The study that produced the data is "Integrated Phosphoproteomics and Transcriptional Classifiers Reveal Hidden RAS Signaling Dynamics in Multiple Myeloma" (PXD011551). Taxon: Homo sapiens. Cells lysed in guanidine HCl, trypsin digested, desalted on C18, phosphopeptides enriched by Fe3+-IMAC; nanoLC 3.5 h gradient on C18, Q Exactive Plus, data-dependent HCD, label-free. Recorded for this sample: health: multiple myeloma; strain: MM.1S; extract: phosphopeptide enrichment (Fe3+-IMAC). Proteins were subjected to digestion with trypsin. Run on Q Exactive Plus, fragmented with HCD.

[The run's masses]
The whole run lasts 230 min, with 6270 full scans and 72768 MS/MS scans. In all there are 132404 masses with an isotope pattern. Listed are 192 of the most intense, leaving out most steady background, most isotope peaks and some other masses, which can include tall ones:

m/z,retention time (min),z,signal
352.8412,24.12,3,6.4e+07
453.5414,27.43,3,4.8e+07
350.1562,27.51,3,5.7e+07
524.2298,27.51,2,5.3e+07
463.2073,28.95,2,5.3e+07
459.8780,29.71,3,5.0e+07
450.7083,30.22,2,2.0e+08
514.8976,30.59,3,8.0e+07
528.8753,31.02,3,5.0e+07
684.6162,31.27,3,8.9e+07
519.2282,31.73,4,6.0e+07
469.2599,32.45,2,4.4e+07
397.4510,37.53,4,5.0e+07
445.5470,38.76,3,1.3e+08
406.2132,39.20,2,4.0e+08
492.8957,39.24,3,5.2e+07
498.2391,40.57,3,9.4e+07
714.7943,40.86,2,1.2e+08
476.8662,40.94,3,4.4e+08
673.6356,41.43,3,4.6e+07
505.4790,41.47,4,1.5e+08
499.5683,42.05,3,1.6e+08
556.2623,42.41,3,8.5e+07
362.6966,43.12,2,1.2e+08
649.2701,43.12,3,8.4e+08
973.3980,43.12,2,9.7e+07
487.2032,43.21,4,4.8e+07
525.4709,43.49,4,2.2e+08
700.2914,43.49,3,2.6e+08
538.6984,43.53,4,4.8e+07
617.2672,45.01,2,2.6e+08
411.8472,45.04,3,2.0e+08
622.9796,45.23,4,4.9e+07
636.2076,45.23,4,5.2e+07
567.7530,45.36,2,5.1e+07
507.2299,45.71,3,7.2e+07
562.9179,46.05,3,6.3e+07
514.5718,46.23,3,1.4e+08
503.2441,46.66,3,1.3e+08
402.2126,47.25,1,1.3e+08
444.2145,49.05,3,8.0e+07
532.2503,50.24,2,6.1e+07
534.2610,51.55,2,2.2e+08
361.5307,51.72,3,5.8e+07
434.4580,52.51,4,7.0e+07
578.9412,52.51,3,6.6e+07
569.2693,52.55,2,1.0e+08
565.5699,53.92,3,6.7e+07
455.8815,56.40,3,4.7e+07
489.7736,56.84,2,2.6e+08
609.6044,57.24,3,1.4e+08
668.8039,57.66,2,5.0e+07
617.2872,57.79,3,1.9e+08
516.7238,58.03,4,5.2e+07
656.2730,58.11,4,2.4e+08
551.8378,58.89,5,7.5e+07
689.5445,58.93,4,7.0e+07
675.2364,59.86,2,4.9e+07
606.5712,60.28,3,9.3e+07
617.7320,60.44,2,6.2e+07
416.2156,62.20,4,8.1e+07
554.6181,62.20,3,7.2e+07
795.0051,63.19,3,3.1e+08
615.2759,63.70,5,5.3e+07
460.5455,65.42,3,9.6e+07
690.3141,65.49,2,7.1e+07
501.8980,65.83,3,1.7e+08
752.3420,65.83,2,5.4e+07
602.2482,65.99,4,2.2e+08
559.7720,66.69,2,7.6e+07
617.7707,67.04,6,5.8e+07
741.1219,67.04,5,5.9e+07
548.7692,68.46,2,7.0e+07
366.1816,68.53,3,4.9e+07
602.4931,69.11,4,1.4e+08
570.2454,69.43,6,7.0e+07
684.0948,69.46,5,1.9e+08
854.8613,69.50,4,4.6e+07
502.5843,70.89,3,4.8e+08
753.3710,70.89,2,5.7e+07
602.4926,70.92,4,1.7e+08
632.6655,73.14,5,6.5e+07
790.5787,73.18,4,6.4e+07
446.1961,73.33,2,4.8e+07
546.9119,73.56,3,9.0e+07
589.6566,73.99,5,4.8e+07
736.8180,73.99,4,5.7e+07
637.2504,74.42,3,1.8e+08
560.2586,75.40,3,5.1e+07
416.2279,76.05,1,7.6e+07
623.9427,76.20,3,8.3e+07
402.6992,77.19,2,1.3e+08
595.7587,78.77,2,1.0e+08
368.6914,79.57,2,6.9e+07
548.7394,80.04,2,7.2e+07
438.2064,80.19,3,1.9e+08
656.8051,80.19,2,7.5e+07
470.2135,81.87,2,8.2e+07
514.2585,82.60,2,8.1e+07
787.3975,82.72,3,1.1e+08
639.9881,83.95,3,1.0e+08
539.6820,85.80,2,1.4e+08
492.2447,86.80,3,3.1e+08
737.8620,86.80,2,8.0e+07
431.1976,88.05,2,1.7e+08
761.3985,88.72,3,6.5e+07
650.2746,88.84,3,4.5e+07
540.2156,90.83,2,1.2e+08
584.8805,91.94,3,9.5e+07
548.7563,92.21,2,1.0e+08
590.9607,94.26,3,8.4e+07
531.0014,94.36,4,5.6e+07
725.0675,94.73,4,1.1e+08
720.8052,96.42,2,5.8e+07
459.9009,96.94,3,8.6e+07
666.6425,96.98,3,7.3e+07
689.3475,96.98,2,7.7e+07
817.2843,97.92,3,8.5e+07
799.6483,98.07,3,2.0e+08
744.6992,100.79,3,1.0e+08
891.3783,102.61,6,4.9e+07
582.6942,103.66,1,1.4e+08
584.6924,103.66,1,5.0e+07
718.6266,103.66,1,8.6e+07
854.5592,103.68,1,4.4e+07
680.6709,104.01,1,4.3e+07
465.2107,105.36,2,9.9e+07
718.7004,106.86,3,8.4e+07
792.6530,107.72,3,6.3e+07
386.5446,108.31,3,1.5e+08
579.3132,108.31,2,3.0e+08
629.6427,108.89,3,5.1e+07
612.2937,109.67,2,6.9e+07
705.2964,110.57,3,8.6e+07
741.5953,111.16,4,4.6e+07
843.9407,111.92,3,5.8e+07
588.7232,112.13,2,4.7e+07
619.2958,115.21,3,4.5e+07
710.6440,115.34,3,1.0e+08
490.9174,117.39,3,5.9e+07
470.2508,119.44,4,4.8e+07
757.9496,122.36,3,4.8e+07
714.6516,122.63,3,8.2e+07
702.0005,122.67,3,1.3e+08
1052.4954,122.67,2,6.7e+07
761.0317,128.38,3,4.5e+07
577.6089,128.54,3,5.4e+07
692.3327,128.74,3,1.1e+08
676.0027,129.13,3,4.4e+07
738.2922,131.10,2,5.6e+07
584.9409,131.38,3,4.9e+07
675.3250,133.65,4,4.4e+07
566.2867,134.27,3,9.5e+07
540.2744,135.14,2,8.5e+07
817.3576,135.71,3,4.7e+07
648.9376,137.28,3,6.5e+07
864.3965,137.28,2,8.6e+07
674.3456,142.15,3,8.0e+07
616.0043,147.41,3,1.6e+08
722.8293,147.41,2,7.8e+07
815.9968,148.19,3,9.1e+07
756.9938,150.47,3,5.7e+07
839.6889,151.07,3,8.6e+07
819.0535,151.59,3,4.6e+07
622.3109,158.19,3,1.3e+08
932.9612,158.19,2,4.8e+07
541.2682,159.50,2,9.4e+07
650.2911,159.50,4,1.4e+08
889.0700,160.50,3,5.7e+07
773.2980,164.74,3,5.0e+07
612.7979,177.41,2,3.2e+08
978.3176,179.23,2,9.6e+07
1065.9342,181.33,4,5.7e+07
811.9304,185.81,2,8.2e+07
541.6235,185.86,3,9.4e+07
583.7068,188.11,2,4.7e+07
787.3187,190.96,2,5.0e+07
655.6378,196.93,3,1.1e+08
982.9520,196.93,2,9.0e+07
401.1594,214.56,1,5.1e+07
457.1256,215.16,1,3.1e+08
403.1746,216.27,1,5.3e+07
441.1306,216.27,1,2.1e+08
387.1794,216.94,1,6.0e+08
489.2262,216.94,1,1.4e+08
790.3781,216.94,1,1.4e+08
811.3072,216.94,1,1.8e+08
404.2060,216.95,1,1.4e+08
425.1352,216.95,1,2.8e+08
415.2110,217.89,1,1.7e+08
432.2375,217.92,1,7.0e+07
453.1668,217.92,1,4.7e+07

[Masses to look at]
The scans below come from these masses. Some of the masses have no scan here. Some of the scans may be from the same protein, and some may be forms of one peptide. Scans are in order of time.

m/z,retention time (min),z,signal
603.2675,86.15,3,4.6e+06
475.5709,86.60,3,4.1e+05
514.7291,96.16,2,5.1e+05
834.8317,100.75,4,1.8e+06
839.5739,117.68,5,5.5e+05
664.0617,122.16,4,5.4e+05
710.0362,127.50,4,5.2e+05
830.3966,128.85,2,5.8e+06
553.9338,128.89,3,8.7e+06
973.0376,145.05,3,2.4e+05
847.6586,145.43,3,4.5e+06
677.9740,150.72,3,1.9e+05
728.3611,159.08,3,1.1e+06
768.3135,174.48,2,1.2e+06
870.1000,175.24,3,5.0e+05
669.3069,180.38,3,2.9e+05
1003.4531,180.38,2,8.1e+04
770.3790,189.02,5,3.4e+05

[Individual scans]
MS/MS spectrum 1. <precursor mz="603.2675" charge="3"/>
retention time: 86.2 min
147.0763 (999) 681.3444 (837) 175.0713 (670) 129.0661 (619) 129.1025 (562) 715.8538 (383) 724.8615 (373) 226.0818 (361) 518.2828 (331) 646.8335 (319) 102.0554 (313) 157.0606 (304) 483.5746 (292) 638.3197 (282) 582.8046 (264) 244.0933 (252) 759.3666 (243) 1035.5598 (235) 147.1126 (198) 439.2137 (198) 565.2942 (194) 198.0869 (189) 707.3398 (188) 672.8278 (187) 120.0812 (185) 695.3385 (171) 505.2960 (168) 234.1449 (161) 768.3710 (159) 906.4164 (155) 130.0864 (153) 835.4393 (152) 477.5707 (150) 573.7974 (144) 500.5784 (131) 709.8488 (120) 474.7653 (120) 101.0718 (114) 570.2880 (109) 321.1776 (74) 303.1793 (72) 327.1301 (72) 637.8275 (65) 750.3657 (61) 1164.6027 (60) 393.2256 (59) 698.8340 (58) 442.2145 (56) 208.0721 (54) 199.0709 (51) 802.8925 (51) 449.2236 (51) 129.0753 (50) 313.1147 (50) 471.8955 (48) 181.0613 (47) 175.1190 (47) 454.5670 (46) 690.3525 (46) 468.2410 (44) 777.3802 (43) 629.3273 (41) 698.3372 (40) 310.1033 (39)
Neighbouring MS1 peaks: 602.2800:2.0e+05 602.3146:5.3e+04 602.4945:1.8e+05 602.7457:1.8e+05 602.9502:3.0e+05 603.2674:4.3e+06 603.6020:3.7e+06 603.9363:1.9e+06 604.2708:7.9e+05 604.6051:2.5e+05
Peptide candidates:
#1 SSSSS(+79.97)QESLNRPFSSK 0.75
#2 SSSS(+79.97)SQESLNRPFSSK 0.20
The doubt is over which residue is modified.
Protein: CLIP-associating protein 2 (CLASP2, O75122)
Fragment matches (best match):
y1	147.1126
y2	234.1449
y3	321.1776
y4	468.2410
y5	565.2942
y7	835.4393
y8++	474.7653
y9	1035.5598
y9++	518.2828
y10	1164.6027
y10++	582.8046
y11++	646.8335
b2	175.0713
y1-H2O	129.1025
y1-NH3	130.0864
y10-H2O++	573.7974
y11-H2O++	637.8275
y11-NH3++	638.3197
y12-H3PO4++	681.3444
y13-H3PO4++	724.8615
y14-H3PO4++	768.3710
b2-H2O	157.0606
b3-H2O	244.0933
a2	147.0763
immonium Q	101.0718
immonium E	102.0554
immonium F	120.0812

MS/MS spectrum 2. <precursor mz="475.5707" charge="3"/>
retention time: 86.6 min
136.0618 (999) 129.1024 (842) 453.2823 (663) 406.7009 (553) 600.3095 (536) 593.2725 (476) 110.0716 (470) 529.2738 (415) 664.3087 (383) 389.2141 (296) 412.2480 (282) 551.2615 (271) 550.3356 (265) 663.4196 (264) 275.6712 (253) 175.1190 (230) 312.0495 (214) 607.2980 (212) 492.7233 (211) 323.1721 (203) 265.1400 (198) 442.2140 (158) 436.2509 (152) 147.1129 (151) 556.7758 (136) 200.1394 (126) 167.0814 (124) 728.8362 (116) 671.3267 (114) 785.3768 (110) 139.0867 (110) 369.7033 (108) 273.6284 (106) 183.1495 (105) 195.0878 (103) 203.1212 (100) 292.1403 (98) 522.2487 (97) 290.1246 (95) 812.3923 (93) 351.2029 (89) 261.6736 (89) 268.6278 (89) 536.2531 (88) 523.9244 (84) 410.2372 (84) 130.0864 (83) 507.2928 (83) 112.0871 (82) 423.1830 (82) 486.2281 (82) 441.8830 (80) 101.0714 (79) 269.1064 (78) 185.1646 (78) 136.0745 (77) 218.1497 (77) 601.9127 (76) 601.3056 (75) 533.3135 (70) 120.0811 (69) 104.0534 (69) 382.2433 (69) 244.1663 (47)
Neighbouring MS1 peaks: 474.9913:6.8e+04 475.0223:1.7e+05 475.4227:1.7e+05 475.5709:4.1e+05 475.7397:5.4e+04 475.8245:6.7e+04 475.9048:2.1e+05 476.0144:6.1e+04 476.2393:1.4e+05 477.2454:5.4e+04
Peptide candidates:
#1 AKLS(+79.97)APLAGM(+15.99)GNAK 0.99
Protein: CLIP-associating protein 2 (CLASP2, O75122)
Fragment matches:
y1	147.1129
y2	218.1497
y4	389.2141
y5	536.2531
y5++	268.6278
y6	593.2725
y7	664.3087
b2	200.1394
b5	551.2615
y1-H2O	129.1024
y1-NH3	130.0864
y6-CH4SO	529.2738
y7-CH4SO	600.3095
b4-H3PO4	382.2433
b5-H3PO4	453.2823
b6-H3PO4	550.3356
b6-H3PO4++	275.6712
b7-H3PO4	663.4196
immonium M	104.0534

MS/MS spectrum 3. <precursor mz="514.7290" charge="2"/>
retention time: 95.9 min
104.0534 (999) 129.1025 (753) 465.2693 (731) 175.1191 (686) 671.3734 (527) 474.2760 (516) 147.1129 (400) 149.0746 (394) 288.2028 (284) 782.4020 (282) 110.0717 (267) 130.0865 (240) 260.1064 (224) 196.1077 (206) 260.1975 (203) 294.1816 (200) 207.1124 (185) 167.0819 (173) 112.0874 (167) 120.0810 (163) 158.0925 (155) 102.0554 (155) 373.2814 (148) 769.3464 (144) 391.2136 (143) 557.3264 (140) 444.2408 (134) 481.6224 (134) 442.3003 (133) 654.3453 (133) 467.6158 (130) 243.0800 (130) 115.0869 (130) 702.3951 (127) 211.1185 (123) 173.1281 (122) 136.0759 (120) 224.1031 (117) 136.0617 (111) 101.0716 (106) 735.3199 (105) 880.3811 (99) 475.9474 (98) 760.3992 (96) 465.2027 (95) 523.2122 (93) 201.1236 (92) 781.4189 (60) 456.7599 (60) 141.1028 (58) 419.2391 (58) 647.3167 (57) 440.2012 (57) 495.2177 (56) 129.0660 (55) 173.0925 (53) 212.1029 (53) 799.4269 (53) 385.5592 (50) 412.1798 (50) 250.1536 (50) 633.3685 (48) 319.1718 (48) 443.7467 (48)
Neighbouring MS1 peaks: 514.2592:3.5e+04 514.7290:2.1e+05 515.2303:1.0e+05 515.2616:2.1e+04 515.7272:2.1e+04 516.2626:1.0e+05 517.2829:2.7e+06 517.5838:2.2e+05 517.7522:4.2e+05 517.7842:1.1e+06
Peptide candidates:
#1 MQNDS(+79.97)ILK 0.99
Protein: Torsin-1A-interacting protein 1 (TOR1AIP1, Q5JTV8)
Fragment matches:
y1	147.1129
y2	260.1975
y3	373.2814
y6	769.3464
b2	260.1064
y1-H2O	129.1025
y1-NH3	130.0865
y4-H3PO4	442.3003
y5-H3PO4	557.3264
y6-H3PO4	671.3734
y7-H3PO4	799.4269
y7-NH3	880.3811
y7-H2O++	440.2012
b2-NH3	243.0800
immonium Q	101.0716
immonium M	104.0534

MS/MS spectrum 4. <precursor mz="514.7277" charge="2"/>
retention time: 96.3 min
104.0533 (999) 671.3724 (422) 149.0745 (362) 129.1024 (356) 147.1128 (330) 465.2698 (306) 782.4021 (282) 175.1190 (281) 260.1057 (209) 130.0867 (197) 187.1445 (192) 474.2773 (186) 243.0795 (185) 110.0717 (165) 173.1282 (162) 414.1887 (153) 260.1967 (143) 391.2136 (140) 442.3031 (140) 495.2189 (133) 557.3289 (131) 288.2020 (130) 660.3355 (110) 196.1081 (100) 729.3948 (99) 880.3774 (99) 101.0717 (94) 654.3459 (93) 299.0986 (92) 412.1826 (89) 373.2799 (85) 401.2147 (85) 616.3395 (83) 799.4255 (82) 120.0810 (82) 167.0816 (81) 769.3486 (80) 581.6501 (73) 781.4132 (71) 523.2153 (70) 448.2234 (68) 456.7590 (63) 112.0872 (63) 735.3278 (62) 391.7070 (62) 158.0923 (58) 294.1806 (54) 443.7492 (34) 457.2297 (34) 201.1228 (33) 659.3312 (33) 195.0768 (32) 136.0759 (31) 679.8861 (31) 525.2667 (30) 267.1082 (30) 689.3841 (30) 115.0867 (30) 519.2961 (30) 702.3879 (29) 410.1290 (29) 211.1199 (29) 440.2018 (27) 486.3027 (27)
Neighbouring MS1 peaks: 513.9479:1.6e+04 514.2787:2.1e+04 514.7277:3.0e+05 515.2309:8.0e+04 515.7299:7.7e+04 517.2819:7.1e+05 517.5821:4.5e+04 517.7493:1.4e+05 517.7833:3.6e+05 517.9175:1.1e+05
The same precursor as scan 3 and at about the same time. Recurring here: scan 3's b2, y1, y2, y3 and y6.
Peptide candidates:
#1 MQNDS(+79.97)ILK 0.99
Protein: Torsin-1A-interacting protein 1 (TOR1AIP1, Q5JTV8)
Fragment matches:
y1	147.1128
y2	260.1967
y3	373.2799
y6	769.3486
b2	260.1057
y1-H2O	129.1024
y1-NH3	130.0867
y4-H3PO4	442.3031
y5-H3PO4	557.3289
y6-H3PO4	671.3724
y7-H3PO4	799.4255
y7-NH3	880.3774
y7-H2O++	440.2018
b2-NH3	243.0795
immonium Q	101.0717
immonium M	104.0533

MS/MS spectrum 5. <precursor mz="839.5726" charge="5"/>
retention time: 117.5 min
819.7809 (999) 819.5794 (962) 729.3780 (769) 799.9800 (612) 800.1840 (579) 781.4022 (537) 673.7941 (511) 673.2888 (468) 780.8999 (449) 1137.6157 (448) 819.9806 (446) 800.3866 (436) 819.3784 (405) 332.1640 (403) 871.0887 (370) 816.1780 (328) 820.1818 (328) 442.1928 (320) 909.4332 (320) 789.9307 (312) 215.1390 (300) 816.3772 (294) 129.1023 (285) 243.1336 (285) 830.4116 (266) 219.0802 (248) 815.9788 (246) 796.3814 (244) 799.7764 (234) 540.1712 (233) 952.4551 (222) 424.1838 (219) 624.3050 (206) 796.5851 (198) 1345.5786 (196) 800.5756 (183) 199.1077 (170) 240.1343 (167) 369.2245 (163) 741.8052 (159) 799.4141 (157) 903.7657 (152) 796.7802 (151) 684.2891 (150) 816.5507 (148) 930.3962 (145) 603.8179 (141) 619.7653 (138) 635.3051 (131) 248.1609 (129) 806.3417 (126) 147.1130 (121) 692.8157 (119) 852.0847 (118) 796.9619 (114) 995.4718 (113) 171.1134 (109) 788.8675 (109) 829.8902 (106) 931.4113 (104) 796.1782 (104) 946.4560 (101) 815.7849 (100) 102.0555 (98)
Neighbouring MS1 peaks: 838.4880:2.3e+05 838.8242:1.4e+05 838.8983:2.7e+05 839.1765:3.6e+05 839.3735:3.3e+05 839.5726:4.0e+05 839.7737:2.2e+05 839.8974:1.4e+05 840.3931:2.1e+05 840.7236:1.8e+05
Peptide candidates: unknown

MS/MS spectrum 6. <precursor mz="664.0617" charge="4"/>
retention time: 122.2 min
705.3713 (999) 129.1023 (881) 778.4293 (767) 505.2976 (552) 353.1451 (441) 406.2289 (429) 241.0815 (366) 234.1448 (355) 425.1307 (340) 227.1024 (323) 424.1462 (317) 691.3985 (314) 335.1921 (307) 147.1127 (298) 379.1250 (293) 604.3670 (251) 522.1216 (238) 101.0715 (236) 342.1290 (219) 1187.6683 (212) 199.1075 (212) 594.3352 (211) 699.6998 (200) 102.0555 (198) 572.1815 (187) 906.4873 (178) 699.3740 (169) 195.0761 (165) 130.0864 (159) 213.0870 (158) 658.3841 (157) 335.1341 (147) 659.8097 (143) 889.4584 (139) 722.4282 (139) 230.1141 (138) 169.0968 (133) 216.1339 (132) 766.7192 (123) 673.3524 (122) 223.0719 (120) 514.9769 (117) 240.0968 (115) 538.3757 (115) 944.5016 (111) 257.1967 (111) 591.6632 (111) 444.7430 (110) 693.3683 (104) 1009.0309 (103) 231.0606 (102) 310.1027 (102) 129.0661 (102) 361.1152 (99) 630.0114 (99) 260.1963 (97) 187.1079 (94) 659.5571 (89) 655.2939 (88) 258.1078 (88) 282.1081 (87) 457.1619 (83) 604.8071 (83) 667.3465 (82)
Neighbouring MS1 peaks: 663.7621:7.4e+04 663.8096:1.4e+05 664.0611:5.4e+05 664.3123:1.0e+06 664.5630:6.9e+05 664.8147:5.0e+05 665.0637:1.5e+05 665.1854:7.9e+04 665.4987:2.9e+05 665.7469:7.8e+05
Peptide candidates:
#1 QES(+79.97)DPEDDDVKKPALQSSVVATSK 0.99
Protein: Pinin (PNN, Q9H307)
Fragment matches:
y1	147.1127
y2	234.1448
y3	335.1921
y4	406.2289
y5	505.2976
y6	604.3670
y7	691.3985
y8	778.4293
y9	906.4873
y12	1187.6683
y12++	594.3352
y13++	658.3841
y14++	722.4282
y15+++	514.9769
y17+++	591.6632
y18++	944.5016
y18+++	630.0114
y19++	1009.0309
y20+++	705.3713
b2	258.1078
y1-H2O	129.1023
y1-NH3	130.0864
y2-H2O	216.1339
y9-NH3	889.4584
y9-H2O++	444.7430
b2-H2O	240.0968
b2-NH3	241.0815
b4-H2O	522.1216
a1	101.0715
a2	230.1141
precursor-H2O++++	659.5571
precursor-NH3++++	659.8097
int(PA)	169.0968
int(SV)	187.1079
int(PE-CO)	199.1075
int(DP)	213.0870
int(PE)	227.1024
int(DD)	231.0606
int(KK)	257.1967
int(DPE)	342.1290
int(PEDDD)	572.1815
immonium E	102.0555

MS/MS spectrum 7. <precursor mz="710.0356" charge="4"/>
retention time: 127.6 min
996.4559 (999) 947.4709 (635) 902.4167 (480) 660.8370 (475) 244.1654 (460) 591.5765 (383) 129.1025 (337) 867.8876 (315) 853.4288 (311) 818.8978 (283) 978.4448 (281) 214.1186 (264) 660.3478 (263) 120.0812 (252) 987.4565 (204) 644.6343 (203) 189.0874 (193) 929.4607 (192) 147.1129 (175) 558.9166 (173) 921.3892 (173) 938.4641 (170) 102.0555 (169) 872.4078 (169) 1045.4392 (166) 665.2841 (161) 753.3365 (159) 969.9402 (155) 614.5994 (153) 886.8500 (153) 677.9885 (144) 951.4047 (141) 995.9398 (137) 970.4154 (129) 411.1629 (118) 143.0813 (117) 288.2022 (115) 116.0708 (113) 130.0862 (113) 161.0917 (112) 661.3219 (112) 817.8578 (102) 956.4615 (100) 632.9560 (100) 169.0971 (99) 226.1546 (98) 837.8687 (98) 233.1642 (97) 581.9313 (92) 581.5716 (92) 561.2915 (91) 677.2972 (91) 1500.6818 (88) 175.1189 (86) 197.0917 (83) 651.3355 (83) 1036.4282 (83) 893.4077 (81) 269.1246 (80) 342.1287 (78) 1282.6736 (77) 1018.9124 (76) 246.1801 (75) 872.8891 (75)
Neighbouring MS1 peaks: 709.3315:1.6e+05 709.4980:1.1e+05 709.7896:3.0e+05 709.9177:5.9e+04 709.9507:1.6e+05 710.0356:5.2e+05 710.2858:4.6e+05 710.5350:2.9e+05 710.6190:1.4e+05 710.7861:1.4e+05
Peptide candidates:
#1 VNFS(+79.97)EEGETEEDDQDSSHSSVTTVK via the M+1 peak 0.60
#2 VNFSEEGET(+79.97)EEDDQDSSHSSVTTVK via the M+1 peak 0.20
#3 something unlisted 0.20
The doubt is over which residue is modified.
Protein: Torsin-1A-interacting protein 1 (TOR1AIP1, Q5JTV8), if the peptide is right
Fragment matches (best match):
y1	147.1129
y2	246.1801
y14++	753.3365
y15++	817.8578
y18+++	665.2841
b2	214.1186
y1-H2O	129.1025
y1-NH3	130.0862
b2-NH3	197.0917
immonium E	102.0555
immonium F	120.0812

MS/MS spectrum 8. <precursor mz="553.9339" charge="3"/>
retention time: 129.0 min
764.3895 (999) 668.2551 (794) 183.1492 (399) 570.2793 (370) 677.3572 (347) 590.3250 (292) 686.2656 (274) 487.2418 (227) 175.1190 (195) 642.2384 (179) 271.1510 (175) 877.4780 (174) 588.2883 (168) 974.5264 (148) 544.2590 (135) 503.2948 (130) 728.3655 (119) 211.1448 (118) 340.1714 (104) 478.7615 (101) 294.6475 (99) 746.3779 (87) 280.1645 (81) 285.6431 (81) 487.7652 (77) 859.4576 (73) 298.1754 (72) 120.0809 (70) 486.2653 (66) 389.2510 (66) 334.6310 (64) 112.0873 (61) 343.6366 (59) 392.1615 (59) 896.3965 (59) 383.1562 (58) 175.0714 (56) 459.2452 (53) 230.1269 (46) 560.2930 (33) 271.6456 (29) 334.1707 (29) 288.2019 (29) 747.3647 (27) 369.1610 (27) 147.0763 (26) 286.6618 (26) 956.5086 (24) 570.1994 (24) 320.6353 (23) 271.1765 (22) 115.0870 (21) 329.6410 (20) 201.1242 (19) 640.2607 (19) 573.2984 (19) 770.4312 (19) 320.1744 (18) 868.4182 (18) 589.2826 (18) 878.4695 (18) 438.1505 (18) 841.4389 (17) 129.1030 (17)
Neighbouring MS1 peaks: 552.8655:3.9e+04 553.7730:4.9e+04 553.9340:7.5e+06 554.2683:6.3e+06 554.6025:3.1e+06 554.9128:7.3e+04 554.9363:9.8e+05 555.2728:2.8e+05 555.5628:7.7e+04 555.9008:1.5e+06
Peptide candidates:
#1 RNS(+79.97)FTPLSSSNTIR 0.99
Protein: 6-phosphofructo-2-kinase/fructose-2,6-bisphosphatase 2 (PFKFB2, O60825)
Fragment matches:
y1	175.1190
y2	288.2019
y3	389.2510
y4	503.2948
y5	590.3250
y6	677.3572
y7	764.3895
y8	877.4780
y9	974.5264
y9++	487.7652
b2	271.1510
b3	438.1505
b5	686.2656
b5++	343.6366
b6++	392.1615
b7	896.3965
y2-NH3	271.1765
y4-NH3	486.2653
y5-NH3	573.2984
y5-H2O++	286.6618
y7-H2O	746.3779
y7-NH3	747.3647
y8-H2O	859.4576
y9-H2O	956.5086
y9-H2O++	478.7615
b3-H3PO4	340.1714
b4-H3PO4	487.2418
b5-H3PO4	588.2883
b5-H2O	668.2551
b5-H3PO4++	294.6475
b5-H2O++	334.6310
b6-H2O++	383.1562
int(SS-CO)	147.0763
int(SS)	175.0714
int(PL-CO)	183.1492
int(LS)	201.1242
int(PL)	211.1448
int(PLS-H2O)	280.1645
int(PLS)	298.1754
immonium R-NH3	112.0873
immonium F	120.0809

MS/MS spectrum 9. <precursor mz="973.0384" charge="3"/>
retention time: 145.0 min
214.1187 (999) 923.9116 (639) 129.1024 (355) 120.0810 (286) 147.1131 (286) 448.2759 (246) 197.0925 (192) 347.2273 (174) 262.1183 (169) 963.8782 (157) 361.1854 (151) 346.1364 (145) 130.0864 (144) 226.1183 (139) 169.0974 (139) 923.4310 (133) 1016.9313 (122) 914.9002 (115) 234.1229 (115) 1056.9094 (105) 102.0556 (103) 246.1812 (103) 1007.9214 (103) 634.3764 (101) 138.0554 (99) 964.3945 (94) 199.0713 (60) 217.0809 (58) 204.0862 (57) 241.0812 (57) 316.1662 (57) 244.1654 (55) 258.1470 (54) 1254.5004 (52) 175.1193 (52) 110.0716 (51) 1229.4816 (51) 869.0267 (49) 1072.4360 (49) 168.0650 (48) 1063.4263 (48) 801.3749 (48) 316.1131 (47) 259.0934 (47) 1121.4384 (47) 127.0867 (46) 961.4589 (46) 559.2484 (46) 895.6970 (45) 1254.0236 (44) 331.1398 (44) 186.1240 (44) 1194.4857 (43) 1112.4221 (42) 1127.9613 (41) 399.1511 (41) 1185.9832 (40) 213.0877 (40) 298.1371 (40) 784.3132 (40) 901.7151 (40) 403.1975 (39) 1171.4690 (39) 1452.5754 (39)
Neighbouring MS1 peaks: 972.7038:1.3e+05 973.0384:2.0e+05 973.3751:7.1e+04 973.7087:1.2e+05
Peptide candidates:
#1 VNFSEEGETEEDDQDS(+79.97)SHS(+79.97)SVTTVK via the M+1 peak 0.50
#2 VNFSEEGETEEDDQDSS(+79.97)HS(+79.97)SVTTVK via the M+1 peak 0.35
#3 something unlisted 0.15
The doubt is over which residue is modified.
Protein: Torsin-1A-interacting protein 1 (TOR1AIP1, Q5JTV8)
Fragment matches (best match):
y1	147.1131
y2	246.1812
y3	347.2273
y4	448.2759
y6	634.3764
y7	801.3749
b2	214.1187
b3	361.1854
y1-H2O	129.1024
y1-NH3	130.0864
y14-H3PO4++	784.3132
y17-H3PO4++	963.8782
y19-H3PO4++	1056.9094
y20-H3PO4++	1121.4384
y22-H3PO4++	1229.4816
b2-NH3	197.0925
b5-H2O	559.2484
a2	186.1240
int(SE-H2O)	199.0713
int(SE)	217.0809
int(NF-CO)	234.1229
int(EE-H2O)	241.0812
int(EE)	259.0934
int(NF)	262.1183
int(EEG)	316.1131
immonium E	102.0556
immonium H	110.0716
immonium F	120.0810

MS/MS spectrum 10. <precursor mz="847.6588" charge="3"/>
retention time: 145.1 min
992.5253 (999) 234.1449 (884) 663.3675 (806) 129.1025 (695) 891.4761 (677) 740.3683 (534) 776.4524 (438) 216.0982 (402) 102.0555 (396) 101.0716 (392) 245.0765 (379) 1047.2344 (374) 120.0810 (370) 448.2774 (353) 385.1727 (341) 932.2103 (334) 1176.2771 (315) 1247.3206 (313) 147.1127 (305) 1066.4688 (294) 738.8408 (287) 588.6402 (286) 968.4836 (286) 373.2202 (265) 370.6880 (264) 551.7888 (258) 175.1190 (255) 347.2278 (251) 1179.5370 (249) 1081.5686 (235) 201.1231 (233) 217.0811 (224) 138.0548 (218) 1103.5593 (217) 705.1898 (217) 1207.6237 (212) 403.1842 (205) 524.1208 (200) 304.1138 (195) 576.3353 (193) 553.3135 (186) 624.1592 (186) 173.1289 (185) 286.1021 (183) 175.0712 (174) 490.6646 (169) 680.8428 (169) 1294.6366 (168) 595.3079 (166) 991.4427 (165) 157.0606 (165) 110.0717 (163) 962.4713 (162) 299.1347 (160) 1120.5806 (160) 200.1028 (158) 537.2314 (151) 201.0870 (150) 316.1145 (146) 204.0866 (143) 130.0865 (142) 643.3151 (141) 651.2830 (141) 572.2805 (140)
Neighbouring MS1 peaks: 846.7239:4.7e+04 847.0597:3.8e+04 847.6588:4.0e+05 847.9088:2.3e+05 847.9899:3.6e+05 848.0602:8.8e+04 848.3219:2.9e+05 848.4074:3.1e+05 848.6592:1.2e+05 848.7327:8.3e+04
Peptide candidates:
#1 DSHS(+79.97)S(+79.97)EEDEASSQTDLSQTISK 0.45
#2 DS(+79.97)HSS(+79.97)EEDEASSQTDLSQTISK 0.30
#3 DS(+79.97)HS(+79.97)SEEDEASSQTDLSQTISK 0.25
The doubt is over which residue is modified.
Protein: Torsin-1A-interacting protein 1 (TOR1AIP1, Q5JTV8)
Fragment matches (best match):
y1	147.1127
y2	234.1449
y3	347.2278
y4	448.2774
y5	576.3353
y6	663.3675
y7	776.4524
y8	891.4761
y9	992.5253
y10	1120.5806
y11	1207.6237
y12	1294.6366
b7	932.2103
b8	1047.2344
b8++	524.1208
b9	1176.2771
b9++	588.6402
b10	1247.3206
b10++	624.1592
y1-H2O	129.1025
y1-NH3	130.0865
y10-NH3	1103.5593
y10-H2O++	551.7888
y11-H2O++	595.3079
b6-H3PO4	705.1898
a2	175.0712
int(LS-CO)	173.1289
int(EA)	201.0870
int(LS)	201.1231
int(SQ)	216.0982
int(TD)	217.0811
int(ED)	245.0765
int(DEA)	316.1145
immonium Q	101.0716
immonium E	102.0555
immonium H	110.0717

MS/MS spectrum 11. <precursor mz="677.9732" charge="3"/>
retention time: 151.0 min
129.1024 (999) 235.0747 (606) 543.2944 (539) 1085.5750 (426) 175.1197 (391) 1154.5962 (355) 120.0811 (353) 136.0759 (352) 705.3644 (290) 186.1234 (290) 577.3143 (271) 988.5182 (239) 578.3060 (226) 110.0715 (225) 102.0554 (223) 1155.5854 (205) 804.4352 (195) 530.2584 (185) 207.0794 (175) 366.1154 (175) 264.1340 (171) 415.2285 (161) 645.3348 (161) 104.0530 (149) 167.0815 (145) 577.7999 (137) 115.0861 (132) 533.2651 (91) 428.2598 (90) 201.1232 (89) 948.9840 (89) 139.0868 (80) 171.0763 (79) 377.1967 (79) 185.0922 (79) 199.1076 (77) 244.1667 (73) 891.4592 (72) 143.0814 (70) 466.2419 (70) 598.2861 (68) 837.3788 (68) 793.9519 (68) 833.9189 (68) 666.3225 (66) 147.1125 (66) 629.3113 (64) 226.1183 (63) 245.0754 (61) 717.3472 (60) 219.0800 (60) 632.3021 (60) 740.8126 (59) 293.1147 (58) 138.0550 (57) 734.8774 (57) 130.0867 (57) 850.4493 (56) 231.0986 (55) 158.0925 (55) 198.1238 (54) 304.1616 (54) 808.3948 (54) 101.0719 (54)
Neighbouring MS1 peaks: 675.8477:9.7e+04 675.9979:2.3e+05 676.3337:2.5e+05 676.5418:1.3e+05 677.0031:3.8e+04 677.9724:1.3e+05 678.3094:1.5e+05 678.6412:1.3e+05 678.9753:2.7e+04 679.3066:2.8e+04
Peptide candidates:
#1 M(+15.99)SMTGAGKS(+79.97)PPSVQSLAMR 0.70
#2 MSM(+15.99)TGAGKS(+79.97)PPSVQSLAMR 0.25
The doubt is over which residue is modified.
Protein: Histone-lysine N-methyltransferase EHMT2 (EHMT2, Q96KQ7)
Fragment matches (best match):
y1	175.1197
y3	377.1967
y5	577.3143
y6	705.3644
y7	804.4352
y8	891.4592
y9	988.5182
y10	1085.5750
y10++	543.2944
y16++	833.9189
b2	235.0747
b3	366.1154
y1-NH3	158.0925
y11-H3PO4	1154.5962
y11-H3PO4++	577.7999
y17-H3PO4++	850.4493
b2-CH4SO	171.0763
a2	207.0794
int(PS-H2O)	167.0815
int(PS)	185.0922
int(GK)	186.1234
int(SL)	201.1232
int(SM)	219.0800
immonium Q	101.0719
immonium M	104.0530

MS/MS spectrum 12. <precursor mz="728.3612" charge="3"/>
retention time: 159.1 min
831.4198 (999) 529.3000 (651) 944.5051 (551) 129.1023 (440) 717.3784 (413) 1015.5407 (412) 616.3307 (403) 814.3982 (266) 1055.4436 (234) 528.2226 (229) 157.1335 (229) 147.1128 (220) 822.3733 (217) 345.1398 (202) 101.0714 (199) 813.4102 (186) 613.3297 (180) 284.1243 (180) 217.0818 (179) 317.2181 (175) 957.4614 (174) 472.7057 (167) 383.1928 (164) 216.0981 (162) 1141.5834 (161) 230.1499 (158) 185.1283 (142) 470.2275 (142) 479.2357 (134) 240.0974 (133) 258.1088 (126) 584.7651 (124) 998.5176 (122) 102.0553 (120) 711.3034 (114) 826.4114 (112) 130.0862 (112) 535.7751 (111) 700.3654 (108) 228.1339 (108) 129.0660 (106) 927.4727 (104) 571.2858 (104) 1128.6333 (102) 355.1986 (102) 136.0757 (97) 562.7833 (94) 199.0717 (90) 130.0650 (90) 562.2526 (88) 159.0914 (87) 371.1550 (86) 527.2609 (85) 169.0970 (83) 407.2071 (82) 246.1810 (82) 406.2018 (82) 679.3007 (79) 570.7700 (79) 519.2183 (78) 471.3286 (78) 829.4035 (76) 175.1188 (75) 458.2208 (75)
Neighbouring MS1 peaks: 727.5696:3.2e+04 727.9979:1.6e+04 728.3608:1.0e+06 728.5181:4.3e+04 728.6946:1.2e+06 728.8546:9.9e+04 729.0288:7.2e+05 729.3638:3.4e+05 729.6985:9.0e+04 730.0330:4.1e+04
Peptide candidates:
#1 TKS(+79.97)NSLSEQLAINTSPDAVK 0.55
#2 TKSNS(+79.97)LSEQLAINTSPDAVK 0.40
#3 TKSNSLS(+79.97)EQLAINTSPDAVK 0.05
The doubt is over which residue is modified.
Protein: FK506-binding protein 15 (FKBP15, Q5T1M5)
Fragment matches (best match):
y1	147.1128
y2	246.1810
y3	317.2181
y5	529.3000
y6	616.3307
y7	717.3784
y8	831.4198
y9	944.5051
y10	1015.5407
y11	1128.6333
b2	230.1499
b6	711.3034
b9	1055.4436
b9++	528.2226
b10++	584.7651
y1-H2O	129.1023
y1-NH3	130.0862
y8-H2O	813.4102
y8-NH3	814.3982
y8-H2O++	407.2071
y9-NH3	927.4727
y10-NH3	998.5176
b6-H3PO4	613.3297
b7-H3PO4	700.3654
b8-H3PO4	829.4035
b9-H3PO4	957.4614
b9-H3PO4++	479.2357
b9-H2O++	519.2183
b10-H3PO4++	535.7751
b11-H3PO4	1141.5834
int(LA-CO)	157.1335
int(LA)	185.1283
int(SE-H2O)	199.0717
int(NT)	216.0981
int(SE)	217.0818
int(IN)	228.1339
int(EQ-H2O)	240.0974
int(EQ)	258.1088
int(PDA)	284.1243
int(SEQ)	345.1398
int(SPDA)	371.1550
int(PDAV)	383.1928
int(LSEQ)	458.2208
immonium Q	101.0714
immonium E	102.0553

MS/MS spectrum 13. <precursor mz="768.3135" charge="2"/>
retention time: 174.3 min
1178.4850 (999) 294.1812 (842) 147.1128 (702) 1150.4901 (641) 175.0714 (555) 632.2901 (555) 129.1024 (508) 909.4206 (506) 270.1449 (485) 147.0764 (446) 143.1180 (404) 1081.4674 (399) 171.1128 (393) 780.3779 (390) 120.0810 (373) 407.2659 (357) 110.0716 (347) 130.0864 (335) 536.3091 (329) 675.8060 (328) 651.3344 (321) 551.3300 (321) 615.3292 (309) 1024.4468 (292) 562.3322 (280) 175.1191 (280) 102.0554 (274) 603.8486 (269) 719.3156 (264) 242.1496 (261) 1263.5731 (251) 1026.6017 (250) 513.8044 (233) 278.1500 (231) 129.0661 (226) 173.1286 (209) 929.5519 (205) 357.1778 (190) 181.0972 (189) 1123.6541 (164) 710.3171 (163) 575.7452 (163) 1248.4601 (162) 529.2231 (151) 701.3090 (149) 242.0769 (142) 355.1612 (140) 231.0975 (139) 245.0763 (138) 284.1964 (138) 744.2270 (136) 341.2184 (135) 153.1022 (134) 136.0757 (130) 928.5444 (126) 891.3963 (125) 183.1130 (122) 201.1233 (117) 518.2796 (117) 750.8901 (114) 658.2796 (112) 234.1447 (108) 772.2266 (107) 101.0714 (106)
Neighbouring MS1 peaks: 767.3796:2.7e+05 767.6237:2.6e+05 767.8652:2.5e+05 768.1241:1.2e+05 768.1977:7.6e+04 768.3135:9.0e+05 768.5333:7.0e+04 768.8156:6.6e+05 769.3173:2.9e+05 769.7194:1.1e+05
Peptide candidates:
#1 SSLS(+79.97)GDEEDELFK 0.99
Protein: FK506-binding protein 15 (FKBP15, Q5T1M5)
Fragment matches:
y1	147.1128
y2	294.1812
y3	407.2659
y4	536.3091
y5	651.3344
y6	780.3779
y7	909.4206
y8	1024.4468
y9	1081.4674
y10	1248.4601
b2	175.0714
y1-H2O	129.1024
y1-NH3	130.0864
y10-H3PO4	1150.4901
y10-H3PO4++	575.7452
y11-H3PO4	1263.5731
y11-H3PO4++	632.2901
y12-H3PO4++	675.8060
b3-H2O	270.1449
b4-H3PO4	357.1778
b6-H3PO4	529.2231
a2	147.0764
precursor-H3PO4++	719.3156
int(SL-CO)	173.1286
int(SL-H2O)	183.1130
int(SL)	201.1233
int(DE)	245.0763
immonium E	102.0554
immonium F	120.0810

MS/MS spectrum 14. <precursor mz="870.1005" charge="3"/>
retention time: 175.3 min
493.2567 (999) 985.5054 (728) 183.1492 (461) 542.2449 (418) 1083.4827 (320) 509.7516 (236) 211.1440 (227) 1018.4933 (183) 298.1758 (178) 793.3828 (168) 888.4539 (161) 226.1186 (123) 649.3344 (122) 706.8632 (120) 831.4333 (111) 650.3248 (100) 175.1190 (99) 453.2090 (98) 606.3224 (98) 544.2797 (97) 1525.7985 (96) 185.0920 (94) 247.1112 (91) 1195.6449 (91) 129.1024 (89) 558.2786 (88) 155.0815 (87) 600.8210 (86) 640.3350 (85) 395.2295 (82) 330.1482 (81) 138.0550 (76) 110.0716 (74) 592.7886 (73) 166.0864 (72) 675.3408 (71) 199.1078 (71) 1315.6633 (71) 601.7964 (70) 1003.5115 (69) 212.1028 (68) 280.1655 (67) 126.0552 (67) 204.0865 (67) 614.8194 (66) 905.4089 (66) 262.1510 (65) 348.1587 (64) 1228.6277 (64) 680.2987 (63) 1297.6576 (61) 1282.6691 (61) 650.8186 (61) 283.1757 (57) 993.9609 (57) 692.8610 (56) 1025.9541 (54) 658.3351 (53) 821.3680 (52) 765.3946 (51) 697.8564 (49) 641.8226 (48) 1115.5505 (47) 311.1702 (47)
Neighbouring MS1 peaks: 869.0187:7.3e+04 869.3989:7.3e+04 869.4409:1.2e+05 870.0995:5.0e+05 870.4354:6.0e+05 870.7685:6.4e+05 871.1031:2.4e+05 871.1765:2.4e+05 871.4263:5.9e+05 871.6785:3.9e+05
Peptide candidates:
#1 LPTTDGAHPQPISPIPGGVS(+79.97)SSGLSR 0.90
Protein: Endothelial cell-selective adhesion molecule (ESAM, Q96AP7)
Fragment matches:
y1	175.1190
y2	262.1510
y6	606.3224
y11	1083.4827
y11++	542.2449
b2	211.1440
b8	793.3828
b10	1018.4933
b10++	509.7516
b11	1115.5505
b11++	558.2786
b12	1228.6277
b12++	614.8194
b13	1315.6633
b13++	658.3351
b14++	706.8632
b15	1525.7985
y7-H3PO4	675.3408
y9-H3PO4	831.4333
y10-H3PO4	888.4539
y11-H3PO4	985.5054
y11-H3PO4++	493.2567
y13-H3PO4	1195.6449
y14-H3PO4	1282.6691
b4-H2O	395.2295
b13-H2O	1297.6576
b13-H2O++	649.3344
b14-H2O++	697.8564
a2	183.1492
int(PG)	155.0815
int(SP)	185.0920
int(PT)	199.1078
int(PGG)	212.1028
int(PQ)	226.1186
int(PIS-H2O)	280.1655
int(PIS)	298.1758
int(PGGV)	311.1702
immonium H	110.0716

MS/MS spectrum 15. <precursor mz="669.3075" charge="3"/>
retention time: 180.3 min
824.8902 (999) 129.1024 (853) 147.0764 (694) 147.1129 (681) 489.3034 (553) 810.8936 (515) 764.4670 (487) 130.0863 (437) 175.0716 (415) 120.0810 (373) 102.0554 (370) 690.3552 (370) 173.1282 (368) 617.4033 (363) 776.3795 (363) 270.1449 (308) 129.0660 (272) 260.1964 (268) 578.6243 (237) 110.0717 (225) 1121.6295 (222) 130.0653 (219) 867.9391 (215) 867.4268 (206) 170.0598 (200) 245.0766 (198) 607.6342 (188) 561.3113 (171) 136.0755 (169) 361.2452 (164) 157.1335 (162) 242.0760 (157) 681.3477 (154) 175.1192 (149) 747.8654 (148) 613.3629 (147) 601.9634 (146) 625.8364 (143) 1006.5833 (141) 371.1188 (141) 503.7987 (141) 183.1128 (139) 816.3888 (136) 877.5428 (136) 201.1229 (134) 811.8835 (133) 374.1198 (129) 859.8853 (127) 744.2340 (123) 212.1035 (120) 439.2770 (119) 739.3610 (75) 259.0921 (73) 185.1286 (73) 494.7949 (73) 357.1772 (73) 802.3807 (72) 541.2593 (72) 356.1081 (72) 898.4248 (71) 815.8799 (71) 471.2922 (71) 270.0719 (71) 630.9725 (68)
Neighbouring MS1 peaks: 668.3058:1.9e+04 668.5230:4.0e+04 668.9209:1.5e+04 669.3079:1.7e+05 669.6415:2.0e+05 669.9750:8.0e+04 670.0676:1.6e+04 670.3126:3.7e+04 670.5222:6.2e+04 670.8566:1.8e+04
Relative to scan 13, the neutral mass is about 470.29 Da heavier. The peaks in common include that scan's b2 and y1. Moved by the same mass: that scan's y2 to 764.4670 (y7 here), y3 to 877.5428 (y8 here), y4 to 1006.5833 (y9 here), y5 to 1121.6295 (y10 here).
Peptide candidates:
#1 SSLS(+79.97)GDEEDELFKGATLK 0.99
Protein: FK506-binding protein 15 (FKBP15, Q5T1M5)
Fragment matches:
y1	147.1129
y2	260.1964
y3	361.2452
y5	489.3034
y6	617.4033
y7	764.4670
y8	877.5428
y8++	439.2770
y9	1006.5833
y9++	503.7987
y10	1121.6295
y10++	561.3113
y11++	625.8364
y12++	690.3552
y13++	747.8654
y14++	776.3795
y15++	859.8853
b2	175.0716
y1-H2O	129.1024
y1-NH3	130.0863
y5-H2O	471.2922
y9-H2O++	494.7949
y12-H2O++	681.3477
y13-NH3++	739.3610
y15-H3PO4++	810.8936
y16-H3PO4++	867.4268
b3-H2O	270.1449
b4-H3PO4	357.1772
a2	147.0764
int(GA)	129.0660
int(SL-CO)	173.1282
int(SL-H2O)	183.1128
int(SL)	201.1229
int(DE)	245.0766
int(EE)	259.0921
int(DEE-H2O)	356.1081
int(DEE)	374.1198
immonium E	102.0554
immonium F	120.0810

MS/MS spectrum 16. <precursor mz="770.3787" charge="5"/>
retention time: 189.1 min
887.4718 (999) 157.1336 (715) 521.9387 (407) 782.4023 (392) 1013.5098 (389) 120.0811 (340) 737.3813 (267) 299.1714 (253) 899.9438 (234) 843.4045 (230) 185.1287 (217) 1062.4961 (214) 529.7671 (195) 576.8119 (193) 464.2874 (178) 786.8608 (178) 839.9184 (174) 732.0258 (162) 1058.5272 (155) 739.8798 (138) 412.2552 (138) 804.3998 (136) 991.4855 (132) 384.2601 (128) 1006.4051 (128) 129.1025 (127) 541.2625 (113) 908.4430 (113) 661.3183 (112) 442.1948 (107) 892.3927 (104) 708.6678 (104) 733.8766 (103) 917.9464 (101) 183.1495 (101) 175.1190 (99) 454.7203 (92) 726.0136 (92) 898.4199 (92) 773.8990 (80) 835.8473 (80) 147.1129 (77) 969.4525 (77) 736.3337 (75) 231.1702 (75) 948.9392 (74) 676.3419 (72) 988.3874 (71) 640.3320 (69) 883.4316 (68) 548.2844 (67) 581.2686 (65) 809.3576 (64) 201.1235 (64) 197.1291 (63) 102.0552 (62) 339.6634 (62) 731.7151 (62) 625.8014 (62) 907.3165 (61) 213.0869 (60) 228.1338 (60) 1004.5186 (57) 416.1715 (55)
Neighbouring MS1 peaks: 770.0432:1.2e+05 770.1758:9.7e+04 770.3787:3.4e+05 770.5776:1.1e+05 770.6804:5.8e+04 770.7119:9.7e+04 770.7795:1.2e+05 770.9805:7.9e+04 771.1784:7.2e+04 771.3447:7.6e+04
Peptide candidates:
#1 ERPES(+79.97)PMVPSEQVVEEAVPLPPQALTTSQDGHRR via the M+1 peak 0.90
Protein: FK506-binding protein 15 (FKBP15, Q5T1M5)
Fragment matches:
y1	175.1190
y5	640.3320
y13++	733.8766
y14++	782.4023
y14+++	521.9387
y16++	887.4718
b8	1006.4051
y12-H2O++	676.3419
b5-H3PO4	581.2686
b6-H3PO4++	339.6634
b7-H3PO4	809.3576
b8-H2O	988.3874
b8-H3PO4++	454.7203
a1	102.0552
int(PSEQ)	442.1948
int(PSEQV)	541.2625

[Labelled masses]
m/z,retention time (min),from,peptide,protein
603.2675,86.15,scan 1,SSSSS(+79.97)QESLNRPFSSK (site uncertain),CLASP2
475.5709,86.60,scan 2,AKLS(+79.97)APLAGM(+15.99)GNAK,CLASP2
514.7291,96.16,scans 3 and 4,MQNDS(+79.97)ILK,TOR1AIP1
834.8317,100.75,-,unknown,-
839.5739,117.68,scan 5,unknown,-
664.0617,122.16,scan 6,QES(+79.97)DPEDDDVKKPALQSSVVATSK,PNN
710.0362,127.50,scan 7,VNFS(+79.97)EEGETEEDDQDSSHSSVTTVK via the M+1 peak (uncertain),"TOR1AIP1, if the peptide is right"
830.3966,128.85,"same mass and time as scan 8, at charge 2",RNS(+79.97)FTPLSSSNTIR,PFKFB2
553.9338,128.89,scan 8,RNS(+79.97)FTPLSSSNTIR,PFKFB2
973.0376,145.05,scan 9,VNFSEEGETEEDDQDS(+79.97)SHS(+79.97)SVTTVK via the M+1 peak (site uncertain),TOR1AIP1
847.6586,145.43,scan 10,DSHS(+79.97)S(+79.97)EEDEASSQTDLSQTISK (site uncertain),TOR1AIP1
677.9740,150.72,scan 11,M(+15.99)SMTGAGKS(+79.97)PPSVQSLAMR (site uncertain),EHMT2
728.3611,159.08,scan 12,TKS(+79.97)NSLSEQLAINTSPDAVK (site uncertain),FKBP15
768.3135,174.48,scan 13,SSLS(+79.97)GDEEDELFK,FKBP15
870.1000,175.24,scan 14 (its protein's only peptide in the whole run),LPTTDGAHPQPISPIPGGVS(+79.97)SSGLSR,ESAM (rests on one peptide)
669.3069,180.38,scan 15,SSLS(+79.97)GDEEDELFKGATLK,FKBP15
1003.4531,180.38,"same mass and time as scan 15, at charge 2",SSLS(+79.97)GDEEDELFKGATLK,FKBP15
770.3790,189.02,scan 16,ERPES(+79.97)PMVPSEQVVEEAVPLPPQALTTSQDGHRR via the M+1 peak,FKBP15

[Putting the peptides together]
- Scans 1 and 2: 2 peptides of CLIP-associating protein 2 (CLASP2, O75122). These scans cover residues 323-338 and 427-440 of its 1294 residues.
- Scans 3, 4, 9 and 10: 3 peptides of Torsin-1A-interacting protein 1 (TOR1AIP1, Q5JTV8). These scans cover residues 153-174, 212-236 and 301-308 of its 583 residues. Scan 7 may belong here too.
- Scans 12, 13, 15 and 16: 4 peptides of FK506-binding protein 15 (FKBP15, Q5T1M5). These scans cover residues 342-361, 975-1008 and 1161-1178 of its 1219 residues.